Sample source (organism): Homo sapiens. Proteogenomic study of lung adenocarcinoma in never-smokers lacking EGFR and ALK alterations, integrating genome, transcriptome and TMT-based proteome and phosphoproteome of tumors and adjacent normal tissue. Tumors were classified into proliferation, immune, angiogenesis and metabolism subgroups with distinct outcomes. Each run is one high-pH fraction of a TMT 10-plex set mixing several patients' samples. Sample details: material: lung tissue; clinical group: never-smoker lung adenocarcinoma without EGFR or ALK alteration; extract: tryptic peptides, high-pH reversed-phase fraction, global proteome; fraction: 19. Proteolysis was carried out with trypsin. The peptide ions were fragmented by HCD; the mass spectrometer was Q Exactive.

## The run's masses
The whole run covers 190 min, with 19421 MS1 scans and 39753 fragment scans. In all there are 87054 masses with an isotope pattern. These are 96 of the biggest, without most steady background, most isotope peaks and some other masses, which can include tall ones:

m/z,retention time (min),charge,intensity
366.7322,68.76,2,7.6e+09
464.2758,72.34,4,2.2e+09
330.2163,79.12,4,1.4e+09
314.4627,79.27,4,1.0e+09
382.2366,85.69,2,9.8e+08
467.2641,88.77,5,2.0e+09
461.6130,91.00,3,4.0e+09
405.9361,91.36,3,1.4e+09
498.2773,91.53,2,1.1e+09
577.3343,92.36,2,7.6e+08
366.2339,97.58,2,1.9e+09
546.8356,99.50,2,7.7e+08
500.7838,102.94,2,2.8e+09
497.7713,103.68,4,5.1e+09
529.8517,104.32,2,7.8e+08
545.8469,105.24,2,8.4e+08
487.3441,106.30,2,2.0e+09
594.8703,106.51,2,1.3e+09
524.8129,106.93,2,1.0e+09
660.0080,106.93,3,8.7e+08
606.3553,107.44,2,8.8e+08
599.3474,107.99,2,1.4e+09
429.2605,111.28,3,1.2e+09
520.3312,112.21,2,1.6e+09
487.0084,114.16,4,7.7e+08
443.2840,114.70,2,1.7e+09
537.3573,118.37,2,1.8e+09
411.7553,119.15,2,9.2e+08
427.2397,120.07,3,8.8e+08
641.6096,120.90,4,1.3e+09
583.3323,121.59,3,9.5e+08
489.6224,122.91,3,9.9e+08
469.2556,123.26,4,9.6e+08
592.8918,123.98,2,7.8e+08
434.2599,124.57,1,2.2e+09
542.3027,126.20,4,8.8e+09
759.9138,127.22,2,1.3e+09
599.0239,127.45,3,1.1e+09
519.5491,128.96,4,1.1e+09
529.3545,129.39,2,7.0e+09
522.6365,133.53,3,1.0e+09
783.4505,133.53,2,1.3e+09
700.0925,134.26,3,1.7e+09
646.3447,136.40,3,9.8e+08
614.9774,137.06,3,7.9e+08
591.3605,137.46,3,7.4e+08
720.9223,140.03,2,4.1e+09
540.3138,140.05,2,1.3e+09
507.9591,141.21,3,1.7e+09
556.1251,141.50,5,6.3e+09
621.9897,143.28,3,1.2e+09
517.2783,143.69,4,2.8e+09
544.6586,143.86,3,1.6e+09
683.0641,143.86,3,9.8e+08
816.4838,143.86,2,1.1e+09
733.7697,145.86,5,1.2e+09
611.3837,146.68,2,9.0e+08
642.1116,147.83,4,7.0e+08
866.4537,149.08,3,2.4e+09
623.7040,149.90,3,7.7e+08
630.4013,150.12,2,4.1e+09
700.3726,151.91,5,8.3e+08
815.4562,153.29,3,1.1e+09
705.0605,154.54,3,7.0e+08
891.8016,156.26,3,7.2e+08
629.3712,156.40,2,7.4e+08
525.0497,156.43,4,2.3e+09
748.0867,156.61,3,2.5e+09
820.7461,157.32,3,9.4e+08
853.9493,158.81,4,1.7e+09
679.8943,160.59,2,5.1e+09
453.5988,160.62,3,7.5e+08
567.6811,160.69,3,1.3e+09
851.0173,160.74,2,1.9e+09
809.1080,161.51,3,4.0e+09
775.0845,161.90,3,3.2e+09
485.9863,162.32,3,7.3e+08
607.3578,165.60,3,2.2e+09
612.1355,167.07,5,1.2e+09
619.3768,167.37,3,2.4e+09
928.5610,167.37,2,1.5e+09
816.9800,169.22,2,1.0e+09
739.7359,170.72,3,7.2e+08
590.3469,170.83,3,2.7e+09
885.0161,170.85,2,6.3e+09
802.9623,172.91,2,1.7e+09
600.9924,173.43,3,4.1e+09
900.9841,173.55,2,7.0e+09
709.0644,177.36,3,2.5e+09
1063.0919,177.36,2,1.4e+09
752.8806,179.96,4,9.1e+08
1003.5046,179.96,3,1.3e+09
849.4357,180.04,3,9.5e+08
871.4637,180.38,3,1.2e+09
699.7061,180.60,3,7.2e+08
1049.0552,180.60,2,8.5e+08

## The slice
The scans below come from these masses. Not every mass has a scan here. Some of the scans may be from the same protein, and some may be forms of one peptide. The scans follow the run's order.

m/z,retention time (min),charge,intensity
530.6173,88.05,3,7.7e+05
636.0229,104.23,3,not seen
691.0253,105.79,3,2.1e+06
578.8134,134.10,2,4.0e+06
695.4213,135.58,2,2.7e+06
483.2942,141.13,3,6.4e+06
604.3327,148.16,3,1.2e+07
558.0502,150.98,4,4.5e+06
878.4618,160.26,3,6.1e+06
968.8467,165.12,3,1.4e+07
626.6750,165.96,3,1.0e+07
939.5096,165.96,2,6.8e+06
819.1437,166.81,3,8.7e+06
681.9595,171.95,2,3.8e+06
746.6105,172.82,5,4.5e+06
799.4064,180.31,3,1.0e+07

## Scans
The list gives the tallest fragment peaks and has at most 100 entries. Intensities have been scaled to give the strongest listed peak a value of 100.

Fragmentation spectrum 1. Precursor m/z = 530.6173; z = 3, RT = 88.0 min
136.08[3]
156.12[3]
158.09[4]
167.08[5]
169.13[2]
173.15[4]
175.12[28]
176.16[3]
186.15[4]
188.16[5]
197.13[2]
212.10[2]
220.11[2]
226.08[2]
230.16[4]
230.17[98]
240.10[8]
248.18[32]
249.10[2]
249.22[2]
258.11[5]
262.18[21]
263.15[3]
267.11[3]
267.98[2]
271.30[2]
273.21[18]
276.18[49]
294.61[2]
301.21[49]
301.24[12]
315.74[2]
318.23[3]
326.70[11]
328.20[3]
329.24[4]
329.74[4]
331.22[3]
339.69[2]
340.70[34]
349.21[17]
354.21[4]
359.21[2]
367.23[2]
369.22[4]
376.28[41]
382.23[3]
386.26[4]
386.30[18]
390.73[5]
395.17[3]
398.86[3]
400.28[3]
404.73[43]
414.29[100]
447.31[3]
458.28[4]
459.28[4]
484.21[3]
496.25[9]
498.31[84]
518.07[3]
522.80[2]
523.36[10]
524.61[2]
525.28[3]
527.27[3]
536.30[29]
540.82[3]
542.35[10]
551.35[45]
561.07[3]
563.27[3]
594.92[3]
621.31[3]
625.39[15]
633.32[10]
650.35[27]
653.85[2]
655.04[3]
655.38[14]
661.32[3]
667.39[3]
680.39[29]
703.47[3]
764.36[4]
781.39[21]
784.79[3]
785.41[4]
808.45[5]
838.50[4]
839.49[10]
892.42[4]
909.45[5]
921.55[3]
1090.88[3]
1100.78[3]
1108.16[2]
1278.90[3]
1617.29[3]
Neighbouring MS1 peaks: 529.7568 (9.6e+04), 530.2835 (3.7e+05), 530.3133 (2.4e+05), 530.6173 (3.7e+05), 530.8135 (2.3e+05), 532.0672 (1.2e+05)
Fragment assignments: 376.28: y(1)+ +K(tmt) | 536.30: y(2)+ +C(cam) | 650.35: y(3)+ +N | 781.39: y(4)+ +M | 909.45: y(5)+ +Q | 301.21: b(1)+ +(tmt)-A | 414.29: b(2)+ +I | 551.35: b(3)+ +H | 276.18: b(3)++ | 680.39: b(4)+ +E | 340.70: b(4)++ | 808.45: b(5)+ +Q | 404.73: b(5)++ | 527.27: b(7)++ +MN | 633.32: y(3)-NH3+ | 764.36: y(4)-NH3+ | 892.42: y(5)-NH3+ | 273.21: a(1)+ | 386.30: a(2)+ | 523.36: a(3)+ | 524.61: prec-NH3+++ | 240.10: EQ-H2O internal | 249.10: HE-H2O internal | 258.11: EQ internal | 267.11: HE internal | 395.17: HEQ internal | 230.17: whole tag
Interpretation: (tmt)-AIHEQMNC(cam)K(tmt) at M+1 - 99%
From: RanBP-type and C3HC4-type zinc finger-containing protein 1 (RBCK1, Q9BYM8)

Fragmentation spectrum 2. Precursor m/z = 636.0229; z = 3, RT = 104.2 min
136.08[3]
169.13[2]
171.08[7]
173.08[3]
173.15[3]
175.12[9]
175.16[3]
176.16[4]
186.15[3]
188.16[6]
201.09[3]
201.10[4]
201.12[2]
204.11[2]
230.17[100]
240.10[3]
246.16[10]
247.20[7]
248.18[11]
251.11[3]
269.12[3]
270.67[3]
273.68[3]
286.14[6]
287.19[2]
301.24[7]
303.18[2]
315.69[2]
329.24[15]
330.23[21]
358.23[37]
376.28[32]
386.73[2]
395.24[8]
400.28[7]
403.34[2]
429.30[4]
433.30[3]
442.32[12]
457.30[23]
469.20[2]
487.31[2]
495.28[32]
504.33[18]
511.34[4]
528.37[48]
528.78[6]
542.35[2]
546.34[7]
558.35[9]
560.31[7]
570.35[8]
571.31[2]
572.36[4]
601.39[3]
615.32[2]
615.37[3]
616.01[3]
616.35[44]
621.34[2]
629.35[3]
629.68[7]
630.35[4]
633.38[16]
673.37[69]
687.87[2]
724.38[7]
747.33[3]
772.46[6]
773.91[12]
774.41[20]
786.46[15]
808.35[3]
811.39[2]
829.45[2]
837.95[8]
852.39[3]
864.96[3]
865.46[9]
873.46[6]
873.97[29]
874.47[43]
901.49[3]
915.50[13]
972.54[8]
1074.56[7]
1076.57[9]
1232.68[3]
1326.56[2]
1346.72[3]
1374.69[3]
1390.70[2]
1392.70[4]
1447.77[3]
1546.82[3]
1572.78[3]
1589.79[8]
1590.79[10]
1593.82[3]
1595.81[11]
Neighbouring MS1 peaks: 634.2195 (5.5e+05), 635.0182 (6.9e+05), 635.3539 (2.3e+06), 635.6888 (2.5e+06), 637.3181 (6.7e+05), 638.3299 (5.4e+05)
Fragment assignments: 376.28: y(1)+ +K(tmt) | 504.33: y(2)+ +Q | 633.38: y(3)+ +E | 395.24: y(4)++ +R | 495.28: y(6)++ +AE | 616.35: y(8)++ +LE | 1346.72: y(9)+ +D | 1447.77: y(10)+ +T | 724.38: y(10)++ | 1546.82: y(11)+ +V | 358.23: b(1)+ +(tmt)-Q | 457.30: b(2)+ +V | 558.35: b(3)+ +T | 673.37: b(4)+ +D | 786.46: b(5)+ +L | 915.50: b(6)+ +E | 487.31: y(2)-NH3+ | 615.37: y(3)-H2O+ | 772.46: y(4)-NH3+ | 386.73: y(4)-NH3++ | 901.49: y(5)-NH3+ | 972.54: y(6)-NH3+ | 330.23: a(1)+ | 429.30: a(2)+ | 629.35: prec-H2O+++ | 629.68: prec-NH3+++ | 201.09: EA internal | 201.12: VT internal | 230.17: whole tag
Interpretation: (tmt)-QVTDLEAEREQK(tmt) at M+2 - 99%
From: TNFAIP3-interacting protein 1 (TNIP1, Q15025)

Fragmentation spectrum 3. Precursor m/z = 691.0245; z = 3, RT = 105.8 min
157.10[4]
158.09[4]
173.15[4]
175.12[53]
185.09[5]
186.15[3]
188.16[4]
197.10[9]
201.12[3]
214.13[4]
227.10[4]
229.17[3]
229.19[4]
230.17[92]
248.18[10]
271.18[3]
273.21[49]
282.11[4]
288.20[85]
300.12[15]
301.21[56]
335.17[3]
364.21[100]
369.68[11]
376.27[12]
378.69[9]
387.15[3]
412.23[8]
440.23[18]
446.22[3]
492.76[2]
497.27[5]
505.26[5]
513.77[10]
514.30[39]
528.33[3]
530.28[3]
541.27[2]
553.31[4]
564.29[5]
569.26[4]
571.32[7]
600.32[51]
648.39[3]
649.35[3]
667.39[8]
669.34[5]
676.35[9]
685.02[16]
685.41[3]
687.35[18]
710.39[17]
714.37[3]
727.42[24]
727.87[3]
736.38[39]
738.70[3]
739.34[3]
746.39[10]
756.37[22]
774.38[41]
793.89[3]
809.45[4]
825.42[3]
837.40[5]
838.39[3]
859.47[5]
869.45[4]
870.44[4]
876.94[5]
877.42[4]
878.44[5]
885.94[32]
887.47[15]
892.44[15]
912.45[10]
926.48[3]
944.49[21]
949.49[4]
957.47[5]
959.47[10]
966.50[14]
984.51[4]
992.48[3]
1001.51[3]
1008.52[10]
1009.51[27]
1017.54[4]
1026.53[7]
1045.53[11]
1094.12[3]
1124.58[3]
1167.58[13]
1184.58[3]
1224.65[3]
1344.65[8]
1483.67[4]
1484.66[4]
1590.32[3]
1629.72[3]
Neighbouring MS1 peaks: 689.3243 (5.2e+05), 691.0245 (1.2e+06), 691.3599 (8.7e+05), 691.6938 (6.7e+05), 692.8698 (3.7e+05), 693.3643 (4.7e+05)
Fragment assignments: 175.12: y(1)+ +R | 288.20: y(2)+ +L | 514.30: y(4)+ +PE | 727.42: y(6)+ +GR | 364.21: y(6)++ | 1026.53: y(9)+ +PSD | 513.77: y(9)++ | 564.29: y(10)++ +T | 649.35: y(12)++ +LG | 736.38: y(14)++ +SS | 793.89: y(15)++ +D | 837.40: y(16)++ +S | 885.94: y(17)++ +P | 301.21: b(1)+ +(tmt)-A | 600.32: b(4)+ +PSD | 687.35: b(5)+ +S | 774.38: b(6)+ +S | 887.47: b(7)+ +L | 944.49: b(8)+ +G | 1045.53: b(9)+ +T | 1344.65: b(12)+ +PSD | 892.44: b(16)++ | 158.09: y(1)-NH3+ | 271.18: y(2)-NH3+ | 497.27: y(4)-NH3+ | 710.39: y(6)-NH3+ | 825.42: y(7)-NH3+ | 912.45: y(8)-NH3+ | 1008.52: y(9)-H2O+ | 1009.51: y(9)-NH3+ | 505.26: y(9)-NH3++ | 1167.58: y(11)-NH3+ | 876.94: y(17)-H2O++ | 877.42: y(17)-NH3++ | 669.34: b(5)-H2O+ | 756.37: b(6)-H2O+ | 926.48: b(8)-H2O+ | 1124.58: b(10)-H2O+ | 273.21: a(1)+ | 746.39: a(6)+ | 859.47: a(7)+ | 1017.54: a(9)+ | 685.02: prec-H2O+++ | 157.10: PS-CO internal | 185.09: PS internal | 201.12: SL internal | 214.13: GR internal | 227.10: PE internal | 282.11: PSD-H2O internal | 300.12: PSD internal | 387.15: PSDS internal | 440.23: GRPE internal | 230.17: whole tag
Interpretation: (tmt)-APSDSSLGTPSDGRPELR - 99%
From: Cdc42-interacting protein 4 (TRIP10, Q15642)

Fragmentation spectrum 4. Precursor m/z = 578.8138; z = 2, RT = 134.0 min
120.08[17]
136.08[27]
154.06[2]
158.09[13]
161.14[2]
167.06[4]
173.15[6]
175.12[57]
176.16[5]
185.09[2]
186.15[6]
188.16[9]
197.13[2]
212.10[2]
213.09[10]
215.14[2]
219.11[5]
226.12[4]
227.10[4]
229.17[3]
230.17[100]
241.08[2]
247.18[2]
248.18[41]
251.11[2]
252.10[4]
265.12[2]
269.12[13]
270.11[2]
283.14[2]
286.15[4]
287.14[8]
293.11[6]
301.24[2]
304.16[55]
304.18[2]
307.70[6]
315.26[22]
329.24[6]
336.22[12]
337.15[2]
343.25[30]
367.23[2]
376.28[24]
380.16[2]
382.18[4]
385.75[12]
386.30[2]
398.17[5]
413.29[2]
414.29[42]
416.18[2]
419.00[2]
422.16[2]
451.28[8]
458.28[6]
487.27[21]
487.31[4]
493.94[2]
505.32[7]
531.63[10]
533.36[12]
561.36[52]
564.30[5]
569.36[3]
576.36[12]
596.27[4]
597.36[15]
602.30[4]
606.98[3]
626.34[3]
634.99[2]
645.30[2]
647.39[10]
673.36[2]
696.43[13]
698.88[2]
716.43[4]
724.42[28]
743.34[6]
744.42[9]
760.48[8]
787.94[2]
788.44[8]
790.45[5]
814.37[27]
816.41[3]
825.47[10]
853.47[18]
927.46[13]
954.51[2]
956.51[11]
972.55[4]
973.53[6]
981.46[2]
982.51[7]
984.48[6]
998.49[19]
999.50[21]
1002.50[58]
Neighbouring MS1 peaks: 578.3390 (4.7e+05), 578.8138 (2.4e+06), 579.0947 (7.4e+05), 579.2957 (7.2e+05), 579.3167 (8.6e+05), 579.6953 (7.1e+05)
Fragment assignments: 175.12: y(1)+ +R | 304.16: y(2)+ +E | 596.27: y(4)+ +YE | 743.34: y(5)+ +F | 814.37: y(6)+ +A | 343.25: b(1)+ +(tmt)-I | 414.29: b(2)+ +A | 561.36: b(3)+ +F | 724.42: b(4)+ +Y | 853.47: b(5)+ +E | 982.51: b(6)+ +E | 158.09: y(1)-NH3+ | 286.15: y(2)-H2O+ | 287.14: y(2)-NH3+ | 416.18: y(3)-NH3+ | 315.26: a(1)+ | 386.30: a(2)+ | 533.36: a(3)+ | 696.43: a(4)+ | 825.47: a(5)+ | 954.51: a(6)+ | 219.11: AF internal | 265.12: YE-CO internal | 293.11: YE internal | 382.18: AFY internal | 422.16: YEE internal | 120.08: immonium F | 136.08: immonium Y | 230.17: whole tag
Interpretation: (tmt)-IAFYEER - 98%
From: Chromobox protein homolog 5 (CBX5, P45973) (or a close relative)

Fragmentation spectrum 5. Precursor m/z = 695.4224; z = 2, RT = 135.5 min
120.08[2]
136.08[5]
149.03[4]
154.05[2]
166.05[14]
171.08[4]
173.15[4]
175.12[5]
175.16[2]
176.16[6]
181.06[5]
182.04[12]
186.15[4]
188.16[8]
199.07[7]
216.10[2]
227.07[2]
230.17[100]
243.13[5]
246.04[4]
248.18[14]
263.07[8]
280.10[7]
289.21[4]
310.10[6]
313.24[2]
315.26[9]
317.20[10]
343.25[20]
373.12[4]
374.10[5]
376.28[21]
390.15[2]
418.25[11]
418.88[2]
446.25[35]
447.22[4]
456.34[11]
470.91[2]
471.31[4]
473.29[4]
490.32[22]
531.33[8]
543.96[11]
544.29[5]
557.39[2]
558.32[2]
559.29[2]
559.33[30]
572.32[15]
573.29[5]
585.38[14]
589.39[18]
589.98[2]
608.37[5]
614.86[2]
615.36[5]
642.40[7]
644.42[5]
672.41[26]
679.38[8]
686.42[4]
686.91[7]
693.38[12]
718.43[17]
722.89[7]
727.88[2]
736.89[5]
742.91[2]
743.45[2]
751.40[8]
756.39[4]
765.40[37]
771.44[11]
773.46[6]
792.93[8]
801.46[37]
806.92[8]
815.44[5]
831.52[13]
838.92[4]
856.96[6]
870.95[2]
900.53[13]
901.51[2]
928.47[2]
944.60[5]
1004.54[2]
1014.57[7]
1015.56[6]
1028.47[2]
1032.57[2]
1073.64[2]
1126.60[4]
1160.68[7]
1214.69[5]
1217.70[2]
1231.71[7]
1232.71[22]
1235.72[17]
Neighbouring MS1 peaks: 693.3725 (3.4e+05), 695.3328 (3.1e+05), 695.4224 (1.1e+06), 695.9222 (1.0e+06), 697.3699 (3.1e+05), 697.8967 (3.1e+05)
Fragment assignments: 376.28: y(1)+ +K(tmt) | 490.32: y(2)+ +N | 589.39: y(3)+ +V | 718.43: y(4)+ +E | 831.52: y(5)+ +L | 944.60: y(6)+ +L | 1073.64: y(7)+ +E | 317.20: b(1)+ +(tmt)-S | 446.25: b(2)+ +E | 559.33: b(3)+ +L | 672.41: b(4)+ +L | 801.46: b(5)+ +E | 900.53: b(6)+ +V | 1014.57: b(7)+ +N | 473.29: y(2)-NH3+ | 289.21: a(1)+ | 418.25: a(2)+ | 531.33: a(3)+ | 644.42: a(4)+ | 773.46: a(5)+ | 686.42: prec-H2O++ | 686.91: prec-NH3++ | 230.17: whole tag
Interpretation: (tmt)-SELLEVNK(tmt) - 99%
From: TNFAIP3-interacting protein 1 (TNIP1, Q15025)

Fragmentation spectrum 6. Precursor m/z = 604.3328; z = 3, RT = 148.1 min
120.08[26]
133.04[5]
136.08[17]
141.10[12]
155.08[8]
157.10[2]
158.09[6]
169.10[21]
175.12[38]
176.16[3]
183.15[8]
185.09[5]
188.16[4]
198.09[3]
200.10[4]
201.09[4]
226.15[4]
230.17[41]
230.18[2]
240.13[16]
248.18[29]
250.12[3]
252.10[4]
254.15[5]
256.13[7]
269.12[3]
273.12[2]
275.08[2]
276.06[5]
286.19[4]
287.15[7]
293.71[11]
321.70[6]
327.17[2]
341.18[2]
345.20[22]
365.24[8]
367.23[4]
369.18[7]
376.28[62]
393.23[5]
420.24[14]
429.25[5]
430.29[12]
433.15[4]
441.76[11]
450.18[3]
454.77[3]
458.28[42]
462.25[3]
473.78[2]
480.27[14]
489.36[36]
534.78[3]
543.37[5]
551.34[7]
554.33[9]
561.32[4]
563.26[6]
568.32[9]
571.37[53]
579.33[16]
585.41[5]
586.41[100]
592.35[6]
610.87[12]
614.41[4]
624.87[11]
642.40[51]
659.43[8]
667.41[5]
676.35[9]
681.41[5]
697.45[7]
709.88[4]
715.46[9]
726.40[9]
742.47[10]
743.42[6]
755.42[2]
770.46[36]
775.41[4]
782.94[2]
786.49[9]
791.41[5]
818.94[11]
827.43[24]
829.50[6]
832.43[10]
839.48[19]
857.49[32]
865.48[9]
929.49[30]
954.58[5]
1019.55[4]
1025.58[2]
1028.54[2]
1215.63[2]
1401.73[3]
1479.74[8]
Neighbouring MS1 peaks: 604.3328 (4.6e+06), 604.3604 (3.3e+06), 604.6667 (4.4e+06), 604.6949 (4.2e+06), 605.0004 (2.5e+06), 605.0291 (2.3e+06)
Fragment assignments: 175.12: y(1)+ +R | 450.18: y(3)+ +C(cam)D | 563.26: y(4)+ +L | 676.35: y(5)+ +L | 775.41: y(6)+ +V | 832.43: y(7)+ +G | 929.49: y(8)+ +P | 709.88: y(12)++ | 393.23: b(1)+ +(tmt)-Y | 480.27: b(2)+ +S | 579.33: b(3)+ +V | 726.40: b(4)+ +F | 441.76: b(5)++ +R | 568.32: b(8)++ +PGV | 624.87: b(9)++ +L | 681.41: b(10)++ +L | 818.94: b(12)++ +C(cam)D | 158.09: y(1)-NH3+ | 273.12: y(2)-NH3+ | 433.15: y(3)-NH3+ | 534.78: y(9)-NH3++ | 1215.63: y(10)-NH3+ | 1401.73: y(12)-NH3+ | 462.25: b(2)-H2O+ | 561.32: b(3)-H2O+ | 865.48: b(5)-NH3+ | 1019.55: b(7)-NH3+ | 365.24: a(1)+ | 551.34: a(3)+ | 254.15: PGV internal | 367.23: PGVL internal | 120.08: immonium F | 133.04: immonium C(cam) | 136.08: immonium Y | 230.17: whole tag
Interpretation: (tmt)-YSVFRPGVLLC(cam)DR - 99%
From: Isoform 3 of Protein HTATIP2 (HTATIP2, Q9BUP3-3) (or a close relative)
Apparently also in the isolation window: (tmt)-DILAQSPAAEPLK(tmt)/3 at m/z 604.36, with 376.28: y(1)+ | 458.28: b(2)+ | 489.36: y(2)+ | 571.37: b(3)+ | 586.41: y(3)+ | 642.40: b(4)+ | 715.46: y(4)+ | 770.46: b(5)+ | 786.49: y(5)+ | 857.49: b(6)+ | 954.58: y(7)+ | 1025.58: b(8)+

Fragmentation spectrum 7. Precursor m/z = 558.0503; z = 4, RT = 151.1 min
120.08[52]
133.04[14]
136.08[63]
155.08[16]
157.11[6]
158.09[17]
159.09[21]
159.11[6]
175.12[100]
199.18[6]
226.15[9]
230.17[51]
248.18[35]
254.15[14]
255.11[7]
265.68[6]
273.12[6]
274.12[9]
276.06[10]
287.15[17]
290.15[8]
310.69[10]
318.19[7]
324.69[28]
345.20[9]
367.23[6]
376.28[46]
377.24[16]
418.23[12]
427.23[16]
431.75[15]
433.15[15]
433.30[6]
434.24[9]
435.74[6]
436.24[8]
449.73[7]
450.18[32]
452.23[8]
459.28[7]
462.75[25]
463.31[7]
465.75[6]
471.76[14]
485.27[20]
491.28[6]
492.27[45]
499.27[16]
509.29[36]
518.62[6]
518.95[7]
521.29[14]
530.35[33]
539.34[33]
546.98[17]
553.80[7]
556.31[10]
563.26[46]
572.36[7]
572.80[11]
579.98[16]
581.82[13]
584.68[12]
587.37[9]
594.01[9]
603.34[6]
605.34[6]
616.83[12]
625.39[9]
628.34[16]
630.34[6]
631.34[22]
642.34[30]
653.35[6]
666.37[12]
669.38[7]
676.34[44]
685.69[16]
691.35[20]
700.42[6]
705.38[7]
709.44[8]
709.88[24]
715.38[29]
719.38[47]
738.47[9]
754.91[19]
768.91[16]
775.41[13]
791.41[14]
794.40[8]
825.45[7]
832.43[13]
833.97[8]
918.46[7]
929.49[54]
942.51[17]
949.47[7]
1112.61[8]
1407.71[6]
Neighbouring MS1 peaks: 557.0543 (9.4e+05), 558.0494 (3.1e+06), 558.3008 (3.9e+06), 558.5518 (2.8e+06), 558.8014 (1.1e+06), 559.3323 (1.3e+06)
Relative to scan 6, this peptide measures about 418.20 Da heavier. Recurring here: that scan's y(1)+, y(3)+, y(4)+, y(5)+, y(6)+, y(7)+, y(8)+ and y(12)++. Shifted by that mass, divided by the ion's charge: that scan's b(9)++ to 833.97 (b(12)++ here).
Fragment assignments: 175.12: y(1)+ +R | 290.15: y(2)+ +D | 450.18: y(3)+ +C(cam) | 563.26: y(4)+ +L | 676.34: y(5)+ +L | 775.41: y(6)+ +V | 832.43: y(7)+ +G | 929.49: y(8)+ +P | 616.83: y(10)++ +FR | 666.37: y(11)++ +V | 709.88: y(12)++ +S | 791.41: y(13)++ +Y | 579.98: y(14)+++ +R | 377.24: b(1)+ +(tmt)-F | 492.27: b(2)+ +D | 324.69: b(3)++ +R | 449.73: b(5)++ +YS | 499.27: b(6)++ +V | 572.80: b(7)++ +F | 434.24: b(8)+++ +R | 518.62: b(11)+++ +PGV | 833.97: b(12)++ +L | 556.31: b(12)+++ | 594.01: b(13)+++ +L | 685.69: b(15)+++ +C(cam)D | 157.11: y(1)-H2O+ | 158.09: y(1)-NH3+ | 273.12: y(2)-NH3+ | 433.15: y(3)-NH3+ | 918.46: y(15)-NH3++ | 631.34: b(3)-NH3+ | 794.40: b(4)-NH3+ | 642.34: b(8)-NH3++ | 719.38: b(10)-NH3++ | 768.91: b(11)-NH3++ | 825.45: b(12)-NH3++ | 553.80: prec-NH3++++ | 155.08: PG internal | 254.15: PGV internal | 274.12: LC(cam) internal | 276.06: C(cam)D internal | 367.23: PGVL internal | 120.08: immonium F | 133.04: immonium C(cam) | 136.08: immonium Y | 230.17: whole tag | 518.95: b(11)+++ M+1
Interpretation: (tmt)-FDRYSVFRPGVLLC(cam)DR - 99%
From: Isoform 3 of Protein HTATIP2 (HTATIP2, Q9BUP3-3) (or a close relative)

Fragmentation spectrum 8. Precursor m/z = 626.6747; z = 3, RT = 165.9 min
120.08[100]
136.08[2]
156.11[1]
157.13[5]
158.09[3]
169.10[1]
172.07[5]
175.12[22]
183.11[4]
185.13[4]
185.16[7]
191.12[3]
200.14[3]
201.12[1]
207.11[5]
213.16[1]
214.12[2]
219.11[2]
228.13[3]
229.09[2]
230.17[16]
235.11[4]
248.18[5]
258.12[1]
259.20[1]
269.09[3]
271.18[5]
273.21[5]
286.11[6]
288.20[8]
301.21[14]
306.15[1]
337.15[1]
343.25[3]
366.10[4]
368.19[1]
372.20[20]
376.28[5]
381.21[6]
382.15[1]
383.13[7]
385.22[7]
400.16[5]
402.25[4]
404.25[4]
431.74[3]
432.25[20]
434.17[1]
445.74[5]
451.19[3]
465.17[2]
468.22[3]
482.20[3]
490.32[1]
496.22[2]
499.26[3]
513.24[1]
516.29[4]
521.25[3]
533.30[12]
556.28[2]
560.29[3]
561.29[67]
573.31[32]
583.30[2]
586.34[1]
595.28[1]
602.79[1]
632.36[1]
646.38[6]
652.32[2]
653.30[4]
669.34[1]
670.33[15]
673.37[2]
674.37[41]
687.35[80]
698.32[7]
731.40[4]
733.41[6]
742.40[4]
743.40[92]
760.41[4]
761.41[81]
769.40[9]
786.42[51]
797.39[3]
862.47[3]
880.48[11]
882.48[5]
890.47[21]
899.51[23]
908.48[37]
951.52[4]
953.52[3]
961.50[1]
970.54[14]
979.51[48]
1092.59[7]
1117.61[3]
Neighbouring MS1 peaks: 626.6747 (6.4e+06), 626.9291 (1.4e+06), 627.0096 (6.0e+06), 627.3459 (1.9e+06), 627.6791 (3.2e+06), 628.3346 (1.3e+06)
Fragment assignments: 175.12: y(1)+ +R | 288.20: y(2)+ +I | 402.25: y(3)+ +N | 516.29: y(4)+ +N | 573.31: y(5)+ +G | 687.35: y(6)+ +N | 786.42: y(7)+ +V | 899.51: y(8)+ +L | 970.54: y(9)+ +A | 1117.61: y(10)+ +F | 301.21: b(1)+ +(tmt)-A | 432.25: b(2)+ +M | 561.29: b(3)+ +E | 674.37: b(4)+ +L | 761.41: b(5)+ +S | 908.48: b(6)+ +F | 979.51: b(7)+ +A | 1092.59: b(8)+ +L | 158.09: y(1)-NH3+ | 271.18: y(2)-NH3+ | 385.22: y(3)-NH3+ | 499.26: y(4)-NH3+ | 556.28: y(5)-NH3+ | 670.33: y(6)-NH3+ | 769.40: y(7)-NH3+ | 882.48: y(8)-NH3+ | 953.52: y(9)-NH3+ | 743.40: b(5)-H2O+ | 890.47: b(6)-H2O+ | 961.50: b(7)-H2O+ | 273.21: a(1)+ | 404.25: a(2)+ | 533.30: a(3)+ | 646.38: a(4)+ | 733.41: a(5)+ | 880.48: a(6)+ | 951.52: a(7)+ | 157.13: AL-CO internal | 172.07: NG internal | 183.11: LS-H2O internal | 185.13: AL internal | 185.16: LV-CO internal | 191.12: FA-CO internal | 200.14: NI-CO internal | 201.12: LS internal | 207.11: SF-CO internal | 213.16: LV internal | 214.12: VN internal | 219.11: FA internal | 228.13: NI internal | 229.09: NN internal | 235.11: SF internal | 286.11: NGN internal | 306.15: SFA internal | 400.16: NGNN internal | 120.08: immonium F | 230.17: whole tag
Interpretation: (tmt)-AMELSFALVNGNNIR - 99%
From: AP-1 complex subunit gamma-1 (AP1G1, O43747)

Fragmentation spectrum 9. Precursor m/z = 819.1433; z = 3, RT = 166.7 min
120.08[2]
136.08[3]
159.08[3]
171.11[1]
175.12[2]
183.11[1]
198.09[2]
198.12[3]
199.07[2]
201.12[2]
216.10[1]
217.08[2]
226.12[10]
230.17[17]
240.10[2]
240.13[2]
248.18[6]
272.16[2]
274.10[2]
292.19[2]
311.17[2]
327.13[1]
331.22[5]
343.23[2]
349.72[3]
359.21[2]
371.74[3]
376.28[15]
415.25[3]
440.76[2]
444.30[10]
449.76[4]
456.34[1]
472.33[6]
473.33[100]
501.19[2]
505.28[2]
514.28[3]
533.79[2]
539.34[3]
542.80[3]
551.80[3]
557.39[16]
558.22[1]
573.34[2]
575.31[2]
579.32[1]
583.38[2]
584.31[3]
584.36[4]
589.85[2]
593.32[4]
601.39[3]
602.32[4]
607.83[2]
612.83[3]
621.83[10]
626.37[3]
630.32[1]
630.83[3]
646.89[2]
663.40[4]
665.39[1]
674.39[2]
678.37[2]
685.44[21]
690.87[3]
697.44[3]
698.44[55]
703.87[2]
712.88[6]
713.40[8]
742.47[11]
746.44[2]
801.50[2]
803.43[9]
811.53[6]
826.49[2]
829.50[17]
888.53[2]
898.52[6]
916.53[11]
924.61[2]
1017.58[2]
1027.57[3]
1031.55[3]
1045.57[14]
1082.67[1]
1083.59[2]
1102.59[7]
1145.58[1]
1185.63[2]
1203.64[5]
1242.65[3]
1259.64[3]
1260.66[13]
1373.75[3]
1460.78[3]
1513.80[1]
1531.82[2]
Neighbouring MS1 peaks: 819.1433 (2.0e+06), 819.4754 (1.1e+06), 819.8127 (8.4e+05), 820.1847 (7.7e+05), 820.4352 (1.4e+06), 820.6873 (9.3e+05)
Fragment assignments: 376.28: y(1)+ +K(tmt) | 473.33: y(2)+ +P | 601.39: y(3)+ +Q | 698.44: y(4)+ +P | 349.72: y(4)++ | 924.61: y(6)+ +LL | 1082.67: y(8)+ +SA | 331.22: b(1)+ +(tmt)-T | 444.30: b(2)+ +I | 557.39: b(3)+ +L | 685.44: b(4)+ +Q | 742.47: b(5)+ +G | 829.50: b(6)+ +S | 916.53: b(7)+ +S | 1045.57: b(8)+ +E | 1102.59: b(9)+ +G | 1203.64: b(10)+ +T | 1260.66: b(11)+ +G | 1373.75: b(12)+ +L | 1460.78: b(13)+ +S | 1531.82: b(14)+ +A | 583.38: y(3)-H2O+ | 584.36: y(3)-NH3+ | 898.52: b(7)-H2O+ | 1027.57: b(8)-H2O+ | 1185.63: b(10)-H2O+ | 1242.65: b(11)-H2O+ | 1513.80: b(14)-H2O+ | 801.50: a(6)+ | 888.53: a(7)+ | 1017.58: a(8)+ | 159.08: GT internal | 171.11: GL internal | 183.11: LS-H2O internal | 198.09: GTG-H2O internal | 198.12: PQ-CO internal | 199.07: SE-H2O internal | 201.12: LS internal | 216.10: GTG internal | 217.08: SE internal | 226.12: PQ internal | 272.16: TGL internal | 274.10: SEG internal | 230.17: whole tag
Interpretation: (tmt)-TILQGSSEGTGLSALLPQPK(tmt) - 99%
From: Proline-rich protein PRCC (PRCC, Q92733)

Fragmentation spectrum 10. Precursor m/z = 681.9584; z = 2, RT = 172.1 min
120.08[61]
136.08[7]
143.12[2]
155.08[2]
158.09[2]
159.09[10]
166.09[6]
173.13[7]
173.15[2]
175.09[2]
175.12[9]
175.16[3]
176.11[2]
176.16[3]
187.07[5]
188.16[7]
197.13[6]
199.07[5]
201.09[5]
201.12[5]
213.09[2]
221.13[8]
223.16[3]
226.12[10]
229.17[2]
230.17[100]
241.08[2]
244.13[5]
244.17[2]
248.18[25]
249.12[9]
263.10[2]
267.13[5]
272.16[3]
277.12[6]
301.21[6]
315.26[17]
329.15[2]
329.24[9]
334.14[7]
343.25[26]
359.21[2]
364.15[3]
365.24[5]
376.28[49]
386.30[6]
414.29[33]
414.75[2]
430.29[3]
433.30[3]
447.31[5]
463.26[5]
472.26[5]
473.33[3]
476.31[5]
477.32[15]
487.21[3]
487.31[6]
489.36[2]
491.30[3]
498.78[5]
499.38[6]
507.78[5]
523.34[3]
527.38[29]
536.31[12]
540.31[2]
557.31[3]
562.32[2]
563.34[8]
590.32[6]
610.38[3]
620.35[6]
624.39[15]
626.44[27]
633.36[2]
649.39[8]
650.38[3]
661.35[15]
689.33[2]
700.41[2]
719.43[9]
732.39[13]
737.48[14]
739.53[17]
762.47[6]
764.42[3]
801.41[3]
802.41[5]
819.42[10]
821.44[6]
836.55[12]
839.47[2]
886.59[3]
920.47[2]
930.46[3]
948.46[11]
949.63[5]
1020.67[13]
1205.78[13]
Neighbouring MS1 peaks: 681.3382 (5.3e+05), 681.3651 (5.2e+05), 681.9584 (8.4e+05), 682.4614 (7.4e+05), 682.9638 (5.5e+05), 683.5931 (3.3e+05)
Fragment assignments: 376.28: y(1)+ +K(tmt) | 477.32: y(2)+ +T | 624.39: y(3)+ +F | 737.48: y(4)+ +L | 836.55: y(5)+ +V | 949.63: y(6)+ +I | 1020.67: y(7)+ +A | 343.25: b(1)+ +(tmt)-L | 414.29: b(2)+ +A | 527.38: b(3)+ +I | 626.44: b(4)+ +V | 739.53: b(5)+ +L | 886.59: b(6)+ +F | 315.26: a(1)+ | 386.30: a(2)+ | 499.38: a(3)+ | 120.08: immonium F | 230.17: whole tag
Interpretation: (tmt)-LAIVLFTK(tmt) - 99%
From: Retinol dehydrogenase 13 (RDH13, Q8NBN7)

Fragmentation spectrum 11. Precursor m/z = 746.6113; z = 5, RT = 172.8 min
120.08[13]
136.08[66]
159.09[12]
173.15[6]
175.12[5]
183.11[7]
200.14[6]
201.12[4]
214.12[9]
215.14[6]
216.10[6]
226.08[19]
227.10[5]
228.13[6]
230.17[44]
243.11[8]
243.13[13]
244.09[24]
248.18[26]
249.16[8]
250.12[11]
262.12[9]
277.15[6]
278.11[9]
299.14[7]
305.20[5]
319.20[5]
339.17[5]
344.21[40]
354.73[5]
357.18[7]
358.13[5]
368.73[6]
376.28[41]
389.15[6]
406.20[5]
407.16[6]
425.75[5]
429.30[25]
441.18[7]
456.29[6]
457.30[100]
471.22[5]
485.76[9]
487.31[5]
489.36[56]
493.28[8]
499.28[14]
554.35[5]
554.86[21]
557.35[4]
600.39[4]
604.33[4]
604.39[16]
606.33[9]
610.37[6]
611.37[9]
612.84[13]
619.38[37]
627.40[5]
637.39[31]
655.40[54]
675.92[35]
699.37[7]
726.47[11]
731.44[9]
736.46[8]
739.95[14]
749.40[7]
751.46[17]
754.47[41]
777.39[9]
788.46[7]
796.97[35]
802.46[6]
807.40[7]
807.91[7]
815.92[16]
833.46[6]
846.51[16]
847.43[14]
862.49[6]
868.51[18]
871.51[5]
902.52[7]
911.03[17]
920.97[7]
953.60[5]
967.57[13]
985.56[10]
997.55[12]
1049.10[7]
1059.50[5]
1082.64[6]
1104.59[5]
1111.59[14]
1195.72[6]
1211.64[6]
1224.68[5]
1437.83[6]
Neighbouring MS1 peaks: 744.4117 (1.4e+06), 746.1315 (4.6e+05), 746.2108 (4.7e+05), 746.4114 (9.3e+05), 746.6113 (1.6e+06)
Fragment assignments: 376.28: y(1)+ +K(tmt) | 489.36: y(2)+ +I | 604.39: y(3)+ +D | 751.46: y(4)+ +F | 554.86: y(5)++ +K(tmt) | 619.38: y(6)++ +E | 675.92: y(7)++ +L | 739.95: y(8)++ +Q | 796.97: y(9)++ +N | 846.51: y(10)++ +V | 911.03: y(11)++ +E | 967.57: y(12)++ +L | 1049.10: y(13)++ +Y | 344.21: b(1)+ +(tmt)-N | 457.30: b(2)+ +I | 554.35: b(3)+ +P | 655.40: b(4)+ +T | 754.47: b(5)+ +V | 868.51: b(6)+ +N | 997.55: b(7)+ +E | 1111.59: b(8)+ +N | 1224.68: b(9)+ +L | 610.37: y(6)-H2O++ | 731.44: y(8)-NH3++ | 788.46: y(9)-NH3++ | 902.52: y(11)-NH3++ | 637.39: b(4)-H2O+ | 736.46: b(5)-H2O+ | 429.30: a(2)+ | 627.40: a(4)+ | 726.47: a(5)+ | 183.11: TV-H2O internal | 200.14: NL-CO internal | 201.12: TV internal | 214.12: VN internal | 215.14: LE-CO internal | 216.10: NE-CO internal | 226.08: NE-H2O internal | 228.13: NL internal | 243.11: NQ internal | 243.13: LE internal | 244.09: NE internal | 249.16: YL-CO internal | 250.12: NY-CO internal | 277.15: YL internal | 278.11: NY internal | 339.17: ENL-H2O internal | 357.18: ENL internal | 358.13: NEN internal | 389.15: ENY-H2O internal | 406.20: YLE internal | 407.16: ENY internal | 441.18: NYY internal | 471.22: NENL internal | 487.31: EK(tmt) internal | 600.39: LEK(tmt) internal | 749.40: EK(tmt)FD internal | 120.08: immonium F | 136.08: immonium Y | 230.17: whole tag
Interpretation: (tmt)-NIPTVNENLENYYLEVNQLEK(tmt)FDIK(tmt) at M+2 - 99%
From: Lumican (LUM, P51884)

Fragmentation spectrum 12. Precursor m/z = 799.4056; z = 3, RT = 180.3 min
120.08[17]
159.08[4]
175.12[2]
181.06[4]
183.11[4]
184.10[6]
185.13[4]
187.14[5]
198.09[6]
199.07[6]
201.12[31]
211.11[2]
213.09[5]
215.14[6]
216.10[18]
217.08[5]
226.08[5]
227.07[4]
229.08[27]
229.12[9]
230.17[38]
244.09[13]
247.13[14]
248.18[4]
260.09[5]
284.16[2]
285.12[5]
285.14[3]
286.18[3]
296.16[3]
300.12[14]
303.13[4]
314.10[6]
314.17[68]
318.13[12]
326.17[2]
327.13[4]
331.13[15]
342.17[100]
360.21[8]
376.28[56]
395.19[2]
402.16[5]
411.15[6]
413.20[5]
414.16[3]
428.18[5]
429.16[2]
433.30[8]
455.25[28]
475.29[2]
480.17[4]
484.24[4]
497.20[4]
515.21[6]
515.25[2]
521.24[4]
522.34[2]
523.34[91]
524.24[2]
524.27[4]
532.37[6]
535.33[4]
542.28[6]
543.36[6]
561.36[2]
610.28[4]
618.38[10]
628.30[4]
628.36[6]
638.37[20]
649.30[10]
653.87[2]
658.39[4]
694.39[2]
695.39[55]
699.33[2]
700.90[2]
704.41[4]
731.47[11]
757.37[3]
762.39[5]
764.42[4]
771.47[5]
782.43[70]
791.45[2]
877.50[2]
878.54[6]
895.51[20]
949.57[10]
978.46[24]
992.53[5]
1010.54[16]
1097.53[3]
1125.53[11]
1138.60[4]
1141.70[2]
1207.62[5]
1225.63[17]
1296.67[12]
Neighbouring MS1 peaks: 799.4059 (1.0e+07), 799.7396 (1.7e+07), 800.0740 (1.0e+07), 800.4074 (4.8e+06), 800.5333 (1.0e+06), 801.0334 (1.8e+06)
Fragment assignments: 376.28: y(1)+ +K(tmt) | 523.34: y(2)+ +F | 638.37: y(3)+ +D | 695.39: y(4)+ +G | 782.43: y(5)+ +S | 895.51: y(6)+ +L | 1010.54: y(7)+ +D | 1138.60: y(8)+ +Q | 1225.63: y(9)+ +S | 1296.67: y(10)+ +A | 229.08: b(2)+ +(ac)-AD | 342.17: b(3)+ +I | 455.25: b(4)+ +L | 542.28: b(5)+ +S | 757.37: b(7)+ +QS | 764.42: y(5)-H2O+ | 877.50: y(6)-H2O+ | 992.53: y(7)-H2O+ | 1207.62: y(9)-H2O+ | 524.27: b(5)-H2O+ | 314.17: a(3)+ | 159.08: AS internal | 183.11: LS-H2O internal | 185.13: LA internal | 187.14: TL-CO internal | 198.09: SQ-H2O internal | 199.07: SE-H2O internal | 201.12: LS internal | 215.14: TL internal | 216.10: SQ internal | 217.08: SE internal | 229.12: DI internal | 244.09: QD internal | 260.09: SGD internal | 285.12: SQS-H2O internal | 286.18: TLA internal | 300.12: SET-H2O internal | 303.13: SQS internal | 318.13: SET internal | 331.13: SQD internal | 402.16: ASQD internal | 120.08: immonium F | 230.17: whole tag
Interpretation: (ac)-ADILSQSETLASQDLSGDFK(tmt) - 99%
From: Kanadaptin (SLC4A1AP, Q9BWU0)
Apparently also in the isolation window: (tmt)-RLVETLQADSGLLLDALLAR/3 at m/z 799.47, with 175.12: y(1)+ | 543.36: y(5)+ | 658.39: y(6)+ | 771.47: y(7)+ | 1141.70: y(11)+

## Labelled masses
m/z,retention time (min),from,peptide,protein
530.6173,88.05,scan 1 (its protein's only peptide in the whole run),(tmt)-AIHEQMNC(cam)K(tmt) at M+1,RBCK1 (rests on one peptide)
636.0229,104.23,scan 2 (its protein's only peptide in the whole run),(tmt)-QVTDLEAEREQK(tmt) at M+2,TNIP1 (rests on one peptide)
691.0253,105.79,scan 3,(tmt)-APSDSSLGTPSDGRPELR,TRIP10
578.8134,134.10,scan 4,(tmt)-IAFYEER,CBX5 (or a close relative)
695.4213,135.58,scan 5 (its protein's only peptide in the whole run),(tmt)-SELLEVNK(tmt),TNIP1 (rests on one peptide)
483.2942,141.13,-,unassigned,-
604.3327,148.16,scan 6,(tmt)-YSVFRPGVLLC(cam)DR,HTATIP2 (or a close relative)
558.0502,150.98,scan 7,(tmt)-FDRYSVFRPGVLLC(cam)DR,HTATIP2 (or a close relative)
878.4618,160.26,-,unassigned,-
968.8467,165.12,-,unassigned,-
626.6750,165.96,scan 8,(tmt)-AMELSFALVNGNNIR,AP1G1
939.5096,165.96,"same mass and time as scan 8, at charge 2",(tmt)-AMELSFALVNGNNIR,AP1G1
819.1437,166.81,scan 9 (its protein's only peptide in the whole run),(tmt)-TILQGSSEGTGLSALLPQPK(tmt),PRCC (rests on one peptide)
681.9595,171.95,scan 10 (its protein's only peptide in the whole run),(tmt)-LAIVLFTK(tmt),RDH13 (rests on one peptide)
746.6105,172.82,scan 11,(tmt)-NIPTVNENLENYYLEVNQLEK(tmt)FDIK(tmt) at M+2,LUM
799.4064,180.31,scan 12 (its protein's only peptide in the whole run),(ac)-ADILSQSETLASQDLSGDFK(tmt),SLC4A1AP (rests on one peptide)

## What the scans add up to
- Scans 2 and 5: 2 peptides of TNFAIP3-interacting protein 1 (TNIP1, Q15025). These scans cover residues 311-318 and 348-359 of its 636 residues.
- Scans 6 and 7: 2 peptides of Isoform 3 of Protein HTATIP2 (HTATIP2, Q9BUP3-3). These scans cover residues 193-208 of its 276 residues. Each could also come from a close relative.